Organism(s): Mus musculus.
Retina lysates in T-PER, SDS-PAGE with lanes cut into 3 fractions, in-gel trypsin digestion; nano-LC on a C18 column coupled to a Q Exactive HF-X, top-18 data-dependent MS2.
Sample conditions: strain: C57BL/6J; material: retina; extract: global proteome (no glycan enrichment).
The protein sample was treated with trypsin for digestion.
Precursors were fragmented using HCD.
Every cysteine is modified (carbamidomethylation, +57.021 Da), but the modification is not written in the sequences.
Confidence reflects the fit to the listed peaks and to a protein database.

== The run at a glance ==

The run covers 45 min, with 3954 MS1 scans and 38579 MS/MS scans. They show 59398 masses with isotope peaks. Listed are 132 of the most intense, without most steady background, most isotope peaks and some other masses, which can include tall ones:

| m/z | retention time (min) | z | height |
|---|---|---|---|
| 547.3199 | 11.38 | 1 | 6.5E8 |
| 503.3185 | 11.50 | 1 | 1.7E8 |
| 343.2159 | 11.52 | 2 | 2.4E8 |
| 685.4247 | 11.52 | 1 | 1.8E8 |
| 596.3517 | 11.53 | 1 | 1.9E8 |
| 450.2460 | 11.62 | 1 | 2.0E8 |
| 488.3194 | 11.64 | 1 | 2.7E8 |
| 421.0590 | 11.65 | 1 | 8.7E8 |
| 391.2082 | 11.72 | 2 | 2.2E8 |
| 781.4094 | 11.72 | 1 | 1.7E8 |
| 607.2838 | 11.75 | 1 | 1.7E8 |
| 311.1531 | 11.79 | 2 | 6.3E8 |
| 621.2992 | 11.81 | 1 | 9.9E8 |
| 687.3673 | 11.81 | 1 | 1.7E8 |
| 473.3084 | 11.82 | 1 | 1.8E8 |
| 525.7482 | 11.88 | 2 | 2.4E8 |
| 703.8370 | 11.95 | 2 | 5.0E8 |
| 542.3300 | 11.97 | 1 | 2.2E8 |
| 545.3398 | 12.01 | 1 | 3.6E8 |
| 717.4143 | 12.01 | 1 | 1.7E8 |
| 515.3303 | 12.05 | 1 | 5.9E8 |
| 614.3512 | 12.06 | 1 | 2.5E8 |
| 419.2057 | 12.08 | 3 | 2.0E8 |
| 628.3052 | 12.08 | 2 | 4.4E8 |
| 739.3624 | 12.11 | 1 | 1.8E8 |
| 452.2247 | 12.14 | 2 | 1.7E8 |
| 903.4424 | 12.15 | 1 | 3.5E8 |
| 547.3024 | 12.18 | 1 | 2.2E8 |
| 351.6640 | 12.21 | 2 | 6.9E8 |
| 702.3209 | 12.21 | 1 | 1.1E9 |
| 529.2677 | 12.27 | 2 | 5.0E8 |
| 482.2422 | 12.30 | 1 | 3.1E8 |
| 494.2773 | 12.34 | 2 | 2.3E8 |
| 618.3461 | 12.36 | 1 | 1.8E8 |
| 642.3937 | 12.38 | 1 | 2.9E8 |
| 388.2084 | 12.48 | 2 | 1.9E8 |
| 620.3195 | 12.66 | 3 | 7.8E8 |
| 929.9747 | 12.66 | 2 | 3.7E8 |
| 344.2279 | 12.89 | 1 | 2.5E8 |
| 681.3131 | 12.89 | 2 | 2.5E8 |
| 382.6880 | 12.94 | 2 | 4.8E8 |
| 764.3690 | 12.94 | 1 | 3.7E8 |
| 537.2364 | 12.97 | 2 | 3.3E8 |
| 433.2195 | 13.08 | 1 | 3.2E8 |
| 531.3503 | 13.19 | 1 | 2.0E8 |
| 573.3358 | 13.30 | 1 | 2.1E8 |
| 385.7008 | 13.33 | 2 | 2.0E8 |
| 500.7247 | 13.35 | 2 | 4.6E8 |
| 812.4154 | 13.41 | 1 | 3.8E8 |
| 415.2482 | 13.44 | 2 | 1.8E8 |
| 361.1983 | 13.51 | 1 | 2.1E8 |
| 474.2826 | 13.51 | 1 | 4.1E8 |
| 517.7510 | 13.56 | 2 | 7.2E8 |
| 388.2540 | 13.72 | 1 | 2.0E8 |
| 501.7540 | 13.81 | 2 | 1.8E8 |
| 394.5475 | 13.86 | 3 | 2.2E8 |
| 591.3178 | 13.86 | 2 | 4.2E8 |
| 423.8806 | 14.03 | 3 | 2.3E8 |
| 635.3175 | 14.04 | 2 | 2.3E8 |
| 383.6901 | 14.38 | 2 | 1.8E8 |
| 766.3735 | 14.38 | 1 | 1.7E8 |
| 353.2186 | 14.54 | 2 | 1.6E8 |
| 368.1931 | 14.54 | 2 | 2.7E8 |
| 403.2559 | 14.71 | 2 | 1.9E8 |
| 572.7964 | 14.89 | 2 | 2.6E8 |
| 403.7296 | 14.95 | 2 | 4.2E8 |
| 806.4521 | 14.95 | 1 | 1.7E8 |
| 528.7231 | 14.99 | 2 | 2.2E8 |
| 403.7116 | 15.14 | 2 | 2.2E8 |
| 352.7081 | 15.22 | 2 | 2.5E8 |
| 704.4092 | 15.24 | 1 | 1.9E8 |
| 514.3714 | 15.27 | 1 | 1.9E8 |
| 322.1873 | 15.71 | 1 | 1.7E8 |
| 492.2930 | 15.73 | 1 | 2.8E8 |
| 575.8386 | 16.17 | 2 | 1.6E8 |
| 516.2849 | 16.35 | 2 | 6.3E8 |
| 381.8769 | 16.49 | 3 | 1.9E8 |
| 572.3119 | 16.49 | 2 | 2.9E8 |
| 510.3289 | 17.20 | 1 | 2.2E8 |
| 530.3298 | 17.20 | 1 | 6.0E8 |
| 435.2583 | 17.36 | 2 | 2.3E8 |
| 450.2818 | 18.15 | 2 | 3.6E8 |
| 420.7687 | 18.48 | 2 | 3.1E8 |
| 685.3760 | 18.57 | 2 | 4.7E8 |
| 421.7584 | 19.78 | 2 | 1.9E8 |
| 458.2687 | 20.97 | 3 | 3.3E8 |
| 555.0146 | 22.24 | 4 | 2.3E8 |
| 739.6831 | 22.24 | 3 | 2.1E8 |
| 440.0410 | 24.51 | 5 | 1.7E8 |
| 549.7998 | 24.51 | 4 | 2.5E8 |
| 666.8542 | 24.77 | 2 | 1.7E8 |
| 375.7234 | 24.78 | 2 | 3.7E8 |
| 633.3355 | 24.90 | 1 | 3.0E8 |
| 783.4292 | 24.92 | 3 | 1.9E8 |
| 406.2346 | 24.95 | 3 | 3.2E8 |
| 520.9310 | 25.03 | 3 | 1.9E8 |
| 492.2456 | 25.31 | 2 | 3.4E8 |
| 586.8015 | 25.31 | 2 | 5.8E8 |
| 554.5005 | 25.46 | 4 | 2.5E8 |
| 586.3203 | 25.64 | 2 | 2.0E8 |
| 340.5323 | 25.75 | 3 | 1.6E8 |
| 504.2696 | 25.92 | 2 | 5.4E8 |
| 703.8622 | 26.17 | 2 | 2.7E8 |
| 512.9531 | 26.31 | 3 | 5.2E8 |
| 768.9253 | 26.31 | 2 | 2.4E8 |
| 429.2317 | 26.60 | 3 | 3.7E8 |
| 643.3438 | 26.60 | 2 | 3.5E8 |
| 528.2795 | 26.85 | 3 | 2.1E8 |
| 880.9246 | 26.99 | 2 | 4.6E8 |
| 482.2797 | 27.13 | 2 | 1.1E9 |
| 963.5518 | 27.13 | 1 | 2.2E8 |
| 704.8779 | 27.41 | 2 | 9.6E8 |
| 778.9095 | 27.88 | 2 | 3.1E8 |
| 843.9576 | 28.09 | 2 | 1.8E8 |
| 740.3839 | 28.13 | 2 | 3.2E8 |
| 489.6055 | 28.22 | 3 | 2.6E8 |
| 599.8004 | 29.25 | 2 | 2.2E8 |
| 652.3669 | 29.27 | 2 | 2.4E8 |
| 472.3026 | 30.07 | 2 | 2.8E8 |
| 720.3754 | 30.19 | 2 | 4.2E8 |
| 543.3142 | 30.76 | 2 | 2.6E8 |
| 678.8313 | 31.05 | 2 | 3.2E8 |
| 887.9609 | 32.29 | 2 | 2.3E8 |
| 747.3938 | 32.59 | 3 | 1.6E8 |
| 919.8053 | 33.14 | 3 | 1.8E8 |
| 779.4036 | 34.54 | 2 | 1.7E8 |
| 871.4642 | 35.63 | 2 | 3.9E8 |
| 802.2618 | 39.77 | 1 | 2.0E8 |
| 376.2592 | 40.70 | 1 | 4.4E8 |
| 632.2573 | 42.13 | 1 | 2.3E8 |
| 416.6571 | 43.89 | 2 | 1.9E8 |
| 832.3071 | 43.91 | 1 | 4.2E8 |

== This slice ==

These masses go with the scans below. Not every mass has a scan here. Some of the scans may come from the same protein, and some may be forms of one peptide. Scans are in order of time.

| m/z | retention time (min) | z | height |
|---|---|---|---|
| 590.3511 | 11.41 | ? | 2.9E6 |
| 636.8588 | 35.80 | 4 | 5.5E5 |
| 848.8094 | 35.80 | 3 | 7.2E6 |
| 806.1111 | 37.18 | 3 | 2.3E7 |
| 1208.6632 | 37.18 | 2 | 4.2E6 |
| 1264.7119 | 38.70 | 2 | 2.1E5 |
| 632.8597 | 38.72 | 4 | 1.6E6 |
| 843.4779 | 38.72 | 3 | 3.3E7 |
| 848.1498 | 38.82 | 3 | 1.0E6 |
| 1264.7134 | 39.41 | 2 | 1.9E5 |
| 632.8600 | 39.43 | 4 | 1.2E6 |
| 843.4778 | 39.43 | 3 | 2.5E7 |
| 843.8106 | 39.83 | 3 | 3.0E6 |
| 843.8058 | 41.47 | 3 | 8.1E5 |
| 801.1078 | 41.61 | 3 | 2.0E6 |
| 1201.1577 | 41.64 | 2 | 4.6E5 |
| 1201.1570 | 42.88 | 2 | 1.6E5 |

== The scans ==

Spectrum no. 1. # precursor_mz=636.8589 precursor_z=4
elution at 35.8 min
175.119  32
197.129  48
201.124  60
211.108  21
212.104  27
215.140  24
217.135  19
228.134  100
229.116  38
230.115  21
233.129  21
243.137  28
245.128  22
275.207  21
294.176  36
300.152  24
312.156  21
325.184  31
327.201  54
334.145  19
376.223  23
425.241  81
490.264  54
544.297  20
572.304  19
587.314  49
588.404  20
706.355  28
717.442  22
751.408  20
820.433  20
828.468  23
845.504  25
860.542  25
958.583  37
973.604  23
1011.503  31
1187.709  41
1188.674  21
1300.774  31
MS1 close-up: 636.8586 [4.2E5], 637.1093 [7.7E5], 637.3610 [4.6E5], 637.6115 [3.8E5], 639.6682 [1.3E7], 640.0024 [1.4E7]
Ion assignments: y2 +KK at 275.207, y5 +SLL at 588.404, y6 +E at 717.442, y7 +Q at 845.504, y8 +L at 958.583, y10 +TQ at 1187.709, y11 +L at 1300.774, b2 +VQ at 228.134, b3 +V at 327.201, b4 +Y at 490.264, b5 +P at 587.314, y7-NH3 at 828.468, b2-NH3 at 211.108, int PVGA at 325.184
Top hit: VQVYPPVGAM[+15.9949]SVLTQLQESLLKK (confidence 0.99)
Source protein: S-arrestin (Sag, P20443)

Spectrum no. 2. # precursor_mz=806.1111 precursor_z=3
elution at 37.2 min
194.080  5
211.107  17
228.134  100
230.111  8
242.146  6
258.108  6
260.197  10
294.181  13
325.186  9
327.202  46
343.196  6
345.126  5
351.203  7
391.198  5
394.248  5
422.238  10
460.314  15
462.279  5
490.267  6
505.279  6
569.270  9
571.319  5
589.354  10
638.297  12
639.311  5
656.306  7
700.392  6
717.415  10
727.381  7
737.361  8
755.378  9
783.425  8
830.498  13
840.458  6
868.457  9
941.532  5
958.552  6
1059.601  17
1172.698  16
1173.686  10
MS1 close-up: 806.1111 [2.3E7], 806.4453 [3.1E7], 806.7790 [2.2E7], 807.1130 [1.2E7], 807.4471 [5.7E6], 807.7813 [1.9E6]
Relative to scan 1, this peptide measures about 128.10 Da lighter. The peaks in common include that scan's b2, b3 and b4. Shifted by that mass: that scan's y5 to 460.314 (y4 here), y6 to 589.354 (y5 here), y7 to 717.415 (y6 here), y8 to 830.498 (y7 here), y10 to 1059.601 (y9 here).
Ion assignments: y2 +LK at 260.197, y4 +SL at 460.314, y5 +E at 589.354, y6 +Q at 717.415, y7 +L at 830.498, y8 +Q at 958.552, y9 +T at 1059.601, y10 +L at 1172.698, b2 +VQ at 228.134, b3 +V at 327.202, b4 +Y at 490.267, b8 at 840.458, y6-NH3 at 700.392, y8-NH3 at 941.532, b2-NH3 at 211.107, int TQ at 230.111, int QE at 258.108, int PPV at 294.181, int PVGA at 325.186, int LTQ at 343.196, int PPVG at 351.203, int QVY at 391.198, int PPVGA at 422.238
Top hit: VQVYPPVGAM[+15.9949]SVLTQLQESLLK (confidence 0.99)
Source protein: S-arrestin (Sag, P20443)

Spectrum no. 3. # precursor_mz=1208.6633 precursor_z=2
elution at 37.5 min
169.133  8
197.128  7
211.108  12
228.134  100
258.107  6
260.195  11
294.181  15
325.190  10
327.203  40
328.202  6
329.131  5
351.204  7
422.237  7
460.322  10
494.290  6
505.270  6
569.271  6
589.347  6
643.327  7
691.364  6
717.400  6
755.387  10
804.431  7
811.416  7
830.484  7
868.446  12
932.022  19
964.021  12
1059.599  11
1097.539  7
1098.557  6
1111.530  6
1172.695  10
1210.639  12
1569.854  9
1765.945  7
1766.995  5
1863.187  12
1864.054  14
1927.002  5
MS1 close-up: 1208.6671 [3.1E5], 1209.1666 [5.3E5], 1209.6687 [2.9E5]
Same neutral mass as scan 2, in a different charge state and at about the same time. Recurring here: scan 2's b3, y2, y4, y5, y6, y7, y9 and y10.
Ion assignments: y2 +LK at 260.195, y4 +SL at 460.322, y5 +E at 589.347, y6 +Q at 717.400, y7 +L at 830.484, y9 +TQ at 1059.599, y10 +L at 1172.695, y18++ at 964.021, b2 +VQ at 228.134, b3 +V at 327.203, y18-CH4SO++ at 932.022, b2-NH3 at 211.108, int PV-CO at 169.133, int PV at 197.128, int QE at 258.107, int PPV at 294.181, int PPVGA at 422.237, int PPVGAM[+15.9949] at 569.271
Top hit: VQVYPPVGAM[+15.9949]SVLTQLQESLLK (confidence 0.90)
Source protein: S-arrestin (Sag, P20443)

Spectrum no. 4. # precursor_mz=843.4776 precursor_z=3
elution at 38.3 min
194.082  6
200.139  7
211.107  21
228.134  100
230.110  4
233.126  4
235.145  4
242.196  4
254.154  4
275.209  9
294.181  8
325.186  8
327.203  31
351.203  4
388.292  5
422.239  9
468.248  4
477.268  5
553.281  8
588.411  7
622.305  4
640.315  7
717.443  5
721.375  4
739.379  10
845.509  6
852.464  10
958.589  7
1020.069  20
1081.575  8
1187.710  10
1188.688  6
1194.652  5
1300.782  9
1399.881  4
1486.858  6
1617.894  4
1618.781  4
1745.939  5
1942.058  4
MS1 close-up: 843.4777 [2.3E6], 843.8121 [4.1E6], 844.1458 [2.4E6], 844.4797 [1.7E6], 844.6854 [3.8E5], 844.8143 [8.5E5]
Against scan 1, this peptide measures about 16.00 Da lighter. Shared peaks include that scan's b3, y2, y5, y6, y7, y8, y10 and y11.
Ion assignments: y2 +KK at 275.209, y3 +L at 388.292, y5 +SL at 588.411, y6 +E at 717.443, y7 +Q at 845.509, y8 +L at 958.589, y10 +TQ at 1187.710, y11 +L at 1300.782, y13 +SV at 1486.858, y14 +M at 1617.894, y19++ at 1020.069, b2 +VQ at 228.134, b3 +V at 327.203, b2-NH3 at 211.107, a2 at 200.139, int PPV at 294.181, int PVGA at 325.186, int PPVG at 351.203, int PPVGA at 422.239, int PPVGAM at 553.281
Top hit: VQVYPPVGAMSVLTQLQESLLKK (confidence 0.99)
Source protein: S-arrestin (Sag, P20443)

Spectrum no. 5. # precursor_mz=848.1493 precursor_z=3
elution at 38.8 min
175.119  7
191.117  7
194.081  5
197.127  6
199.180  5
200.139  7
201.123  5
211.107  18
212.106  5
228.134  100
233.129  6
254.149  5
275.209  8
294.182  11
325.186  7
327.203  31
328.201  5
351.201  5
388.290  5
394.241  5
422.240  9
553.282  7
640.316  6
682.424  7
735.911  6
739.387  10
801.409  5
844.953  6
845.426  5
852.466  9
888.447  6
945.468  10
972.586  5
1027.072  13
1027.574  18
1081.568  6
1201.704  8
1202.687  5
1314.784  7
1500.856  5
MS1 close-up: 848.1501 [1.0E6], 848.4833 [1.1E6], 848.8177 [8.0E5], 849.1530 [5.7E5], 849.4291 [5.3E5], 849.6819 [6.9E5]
Ion assignments: y2 +KK at 275.209, y3 +L at 388.290, y10 at 1201.704, y11 +L at 1314.784, y19++ at 1027.072, b2 +VQ at 228.134, b3 +V at 327.203, b2-NH3 at 211.107, a2 at 200.139, int PV at 197.127, int SL at 201.123, int PVG at 254.149, int PPV at 294.182, int PVGA at 325.186, int PPVG at 351.201, int PPVGA at 422.240, int PPVGAM at 553.282, y19++ isotope at 1027.574
Top hit: VQVYPPVGAMSVLTQLQE[+14.0157]SLLKK (confidence 0.35)
Source protein: S-arrestin (Sag, P20443), if the peptide is right

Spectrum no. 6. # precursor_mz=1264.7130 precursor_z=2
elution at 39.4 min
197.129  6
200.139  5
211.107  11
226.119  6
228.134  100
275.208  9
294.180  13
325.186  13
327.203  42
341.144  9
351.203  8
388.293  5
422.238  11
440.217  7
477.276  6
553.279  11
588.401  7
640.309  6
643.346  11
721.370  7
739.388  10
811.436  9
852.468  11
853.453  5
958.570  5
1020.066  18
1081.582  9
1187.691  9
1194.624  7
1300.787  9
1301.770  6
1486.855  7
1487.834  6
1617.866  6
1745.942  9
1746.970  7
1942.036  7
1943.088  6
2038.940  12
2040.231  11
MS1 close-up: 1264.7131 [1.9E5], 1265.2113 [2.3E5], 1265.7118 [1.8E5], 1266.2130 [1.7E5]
Same neutral mass as scan 4, at another charge. Shared peaks include scan 4's b3, y2, y3, y5, y10, y11, y13 and y19++.
Ion assignments: y2 +KK at 275.208, y3 +L at 388.293, y5 +SL at 588.401, y10 at 1187.691, y11 +L at 1300.787, y13 +SV at 1486.855, y19++ at 1020.066, b2 +VQ at 228.134, b3 +V at 327.203, b2-NH3 at 211.107, a2 at 200.139, int PV at 197.129, int PPV at 294.180, int PVGA at 325.186, int PPVG at 351.203, int PPVGA at 422.238, int PPVGAM at 553.279
Top hit: VQVYPPVGAMSVLTQLQESLLKK (confidence 0.90)
Source protein: S-arrestin (Sag, P20443)

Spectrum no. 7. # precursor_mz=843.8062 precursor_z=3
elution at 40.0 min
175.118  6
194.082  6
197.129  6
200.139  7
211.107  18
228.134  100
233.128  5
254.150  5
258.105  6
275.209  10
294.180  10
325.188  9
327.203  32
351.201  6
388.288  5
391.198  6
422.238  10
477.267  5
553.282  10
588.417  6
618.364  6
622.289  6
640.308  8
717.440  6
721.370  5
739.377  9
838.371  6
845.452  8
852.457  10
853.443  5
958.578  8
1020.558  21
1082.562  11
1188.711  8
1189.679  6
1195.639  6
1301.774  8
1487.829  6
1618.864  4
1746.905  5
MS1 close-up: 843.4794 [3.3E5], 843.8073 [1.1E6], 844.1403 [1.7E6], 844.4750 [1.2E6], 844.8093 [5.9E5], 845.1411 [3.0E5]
Compared with scan 6, the neutral mass is about 0.99 Da heavier. Recurring here: scan 6's b2, b3, y2 and y3. Shifted by that mass, divided by the ion's charge: that scan's y11 to 1301.774, y19++ to 1020.558.
Ion assignments: y2 +KK at 275.209, y3 +L at 388.288, y5 +SL at 588.417, y6 +E at 717.440, y8 +LQ at 958.578, y11 +LTQ[+0.9840] at 1301.774, y19++ at 1020.558, b2 +VQ at 228.134, b3 +V at 327.203, b2-NH3 at 211.107, a2 at 200.139, int PV at 197.129, int PVG at 254.150, int PPV at 294.180, int PVGA at 325.188, int PPVG at 351.201, int QVY at 391.198, int PPVGA at 422.238, int PPVGAM at 553.282
Top hit: VQVYPPVGAMSVLTQ[+0.9840]LQESLLKK (confidence 0.70); else VQVYPPVGAMSVLTQLQ[+0.9840]ESLLKK (confidence 0.15)
Source protein: S-arrestin (Sag, P20443)

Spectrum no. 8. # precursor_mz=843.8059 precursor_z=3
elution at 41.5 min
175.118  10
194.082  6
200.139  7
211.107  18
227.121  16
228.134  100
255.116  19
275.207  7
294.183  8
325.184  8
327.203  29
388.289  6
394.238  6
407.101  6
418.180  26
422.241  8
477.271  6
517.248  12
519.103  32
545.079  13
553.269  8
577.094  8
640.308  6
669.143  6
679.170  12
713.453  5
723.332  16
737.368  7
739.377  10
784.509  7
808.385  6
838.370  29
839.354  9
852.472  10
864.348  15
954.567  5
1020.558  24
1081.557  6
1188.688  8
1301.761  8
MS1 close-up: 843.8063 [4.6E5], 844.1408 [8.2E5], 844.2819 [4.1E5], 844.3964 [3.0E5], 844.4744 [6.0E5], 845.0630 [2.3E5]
Ion assignments: y2 +KK at 275.207, y3 +L at 388.289, y10 at 1188.688, y11 +L at 1301.761, y19++ at 1020.558, b2 +VQ at 228.134, b3 +V at 327.203, b2-NH3 at 211.107, a2 at 200.139, int PVGA at 325.184, int PPVGA at 422.241
Top hit: VQVYPPVGAMSVLTQLQ[+0.9840]ESLLKK (confidence 0.45); else VQVYPPVGAMSVLTQ[+0.9840]LQESLLKK (confidence 0.40)
Source protein: S-arrestin (Sag, P20443)

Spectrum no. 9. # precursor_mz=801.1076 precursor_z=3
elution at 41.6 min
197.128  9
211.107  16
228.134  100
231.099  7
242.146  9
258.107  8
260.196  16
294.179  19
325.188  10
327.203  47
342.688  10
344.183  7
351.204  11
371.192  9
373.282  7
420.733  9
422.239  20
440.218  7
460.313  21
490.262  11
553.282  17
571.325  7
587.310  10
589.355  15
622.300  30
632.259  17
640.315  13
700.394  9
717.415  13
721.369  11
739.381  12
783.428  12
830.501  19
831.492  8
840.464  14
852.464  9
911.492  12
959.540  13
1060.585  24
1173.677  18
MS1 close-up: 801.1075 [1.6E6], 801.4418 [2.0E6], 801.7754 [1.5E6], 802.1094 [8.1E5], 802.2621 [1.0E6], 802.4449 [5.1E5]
Against scan 2, this peptide measures about 15.01 Da lighter. The peaks in common include that scan's b3, b4, b8, y2, y4, y5, y6 and y7.
Ion assignments: y2 +LK at 260.196, y3 +L at 373.282, y4 +S at 460.313, y5 +E at 589.355, y6 +Q at 717.415, y7 +L at 830.501, y8 +Q[+0.9840] at 959.540, y9 +T at 1060.585, y10 +L at 1173.677, b2 +VQ at 228.134, b3 +V at 327.203, b4 +Y at 490.262, b5 +P at 587.310, b7 +PV at 783.428, b8 +G at 840.464, b9 +A at 911.492, y6-NH3 at 700.394, b2-NH3 at 211.107, int PV at 197.128, int TQ[+0.9840] at 231.099, int QE at 258.107, int PPV at 294.179, int PVGA at 325.188, int LTQ[+0.9840] at 344.183, int PPVG at 351.204, int Q[+0.9840]LQ at 371.192, int PPVGA at 422.239, int PPVGAM at 553.282
Top hit: VQVYPPVGAMSVLTQ[+0.9840]LQESLLK (confidence 0.98)
Source protein: S-arrestin (Sag, P20443)

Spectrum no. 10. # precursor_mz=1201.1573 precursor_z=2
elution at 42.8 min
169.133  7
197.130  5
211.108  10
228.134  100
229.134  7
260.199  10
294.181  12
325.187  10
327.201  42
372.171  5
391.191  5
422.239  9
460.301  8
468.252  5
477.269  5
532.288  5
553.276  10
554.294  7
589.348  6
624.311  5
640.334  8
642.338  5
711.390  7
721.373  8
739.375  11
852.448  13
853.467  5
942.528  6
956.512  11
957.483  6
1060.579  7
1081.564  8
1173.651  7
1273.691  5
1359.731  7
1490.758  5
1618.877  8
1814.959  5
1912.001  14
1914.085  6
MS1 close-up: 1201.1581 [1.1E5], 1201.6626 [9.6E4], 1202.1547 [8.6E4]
Same neutral mass as scan 9, in a different charge state. A modification may sit on another residue here, which would move the fragments between the two sites. Recurring here: that scan's b2, b3, y2, y4, y5, y9 and y10.
Ion assignments: y2 +LK at 260.199, y4 +SL at 460.301, y5 +E at 589.348, y9 at 1060.579, y10 +L at 1173.651, y15 at 1618.877, y17 +PV at 1814.959, y18 +P at 1912.001, y18++ at 956.512, b2 +VQ at 228.134, b3 +V at 327.201, y8-NH3 at 942.528, b2-NH3 at 211.108, int PVGA at 325.187, int LQ[+0.9840]E at 372.171, int QVY at 391.191, int PPVGA at 422.239, int PPVGAM at 553.276
Top hit: VQVYPPVGAMSVLTQLQ[+0.9840]ESLLK (confidence 0.50); else VQVYPPVGAMSVLTQ[+0.9840]LQESLLK (confidence 0.35)
Source protein: S-arrestin (Sag, P20443)

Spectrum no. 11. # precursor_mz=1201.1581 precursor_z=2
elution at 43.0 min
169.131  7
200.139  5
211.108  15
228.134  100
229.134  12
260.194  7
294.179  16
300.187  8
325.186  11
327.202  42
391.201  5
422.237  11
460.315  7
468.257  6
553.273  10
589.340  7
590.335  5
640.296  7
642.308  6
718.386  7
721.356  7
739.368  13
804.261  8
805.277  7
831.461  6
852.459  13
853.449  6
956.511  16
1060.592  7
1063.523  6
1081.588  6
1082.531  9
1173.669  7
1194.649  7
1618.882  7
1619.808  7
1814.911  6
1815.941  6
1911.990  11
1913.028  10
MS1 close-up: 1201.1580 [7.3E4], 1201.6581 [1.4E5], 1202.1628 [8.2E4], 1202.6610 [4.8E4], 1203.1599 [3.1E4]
Same neutral mass as scan 9, at another charge. A modification may sit on another residue here, which would move the fragments between the two sites. The peaks in common include scan 9's b2, b3, y2, y4, y9 and y10.
Ion assignments: y2 +LK at 260.194, y4 +SL at 460.315, y6 +Q[+0.9840]E at 718.386, y9 +TQL at 1060.592, y10 +L at 1173.669, y15 at 1618.882, y18++ +PPV at 956.511, b2 +VQ at 228.134, b3 +V at 327.202, b2-NH3 at 211.108, a2 at 200.139, int PPV at 294.179, int PVGA at 325.186, int PPVGA at 422.237
Top hit: VQVYPPVGAMSVLTQLQ[+0.9840]ESLLK (confidence 0.60); else VQVYPPVGAMSVLTQ[+0.9840]LQESLLK (confidence 0.05)
Source protein: S-arrestin (Sag, P20443), if the peptide is right

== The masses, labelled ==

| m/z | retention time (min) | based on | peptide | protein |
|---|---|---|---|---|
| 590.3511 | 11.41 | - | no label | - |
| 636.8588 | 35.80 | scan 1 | VQVYPPVGAM[+15.9949]SVLTQLQESLLKK | Sag |
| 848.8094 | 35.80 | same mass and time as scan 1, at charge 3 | VQVYPPVGAM[+15.9949]SVLTQLQESLLKK | Sag |
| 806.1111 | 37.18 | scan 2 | VQVYPPVGAM[+15.9949]SVLTQLQESLLK | Sag |
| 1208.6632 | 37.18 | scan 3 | VQVYPPVGAM[+15.9949]SVLTQLQESLLK | Sag |
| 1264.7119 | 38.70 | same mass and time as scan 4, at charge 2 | VQVYPPVGAMSVLTQLQESLLKK | Sag |
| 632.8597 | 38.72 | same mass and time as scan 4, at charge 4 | VQVYPPVGAMSVLTQLQESLLKK | Sag |
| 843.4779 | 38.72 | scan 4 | VQVYPPVGAMSVLTQLQESLLKK | Sag |
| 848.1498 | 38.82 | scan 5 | VQVYPPVGAMSVLTQLQE[+14.0157]SLLKK (only a guess) | Sag, if the peptide is right |
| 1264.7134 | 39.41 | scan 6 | VQVYPPVGAMSVLTQLQESLLKK | Sag |
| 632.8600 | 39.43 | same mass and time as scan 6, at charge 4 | VQVYPPVGAMSVLTQLQESLLKK | Sag |
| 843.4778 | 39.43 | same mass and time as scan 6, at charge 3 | VQVYPPVGAMSVLTQLQESLLKK | Sag |
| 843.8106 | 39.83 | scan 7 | VQVYPPVGAMSVLTQ[+0.9840]LQESLLKK (site uncertain) | Sag |
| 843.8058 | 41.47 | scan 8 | VQVYPPVGAMSVLTQLQ[+0.9840]ESLLKK (site uncertain) | Sag |
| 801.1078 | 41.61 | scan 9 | VQVYPPVGAMSVLTQ[+0.9840]LQESLLK | Sag |
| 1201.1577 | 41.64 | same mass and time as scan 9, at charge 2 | VQVYPPVGAMSVLTQ[+0.9840]LQESLLK | Sag |
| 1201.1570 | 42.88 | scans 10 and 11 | VQVYPPVGAMSVLTQLQ[+0.9840]ESLLK (uncertain) | Sag, if the peptide is right |

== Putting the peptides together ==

- Scans 1, 2, 3, 4, 6, 7, 8, 9 and 10: 2 peptides of S-arrestin (Sag, P20443). These scans cover residues 89-111 of its 403 residues. Scans 5 and 11 may belong here too.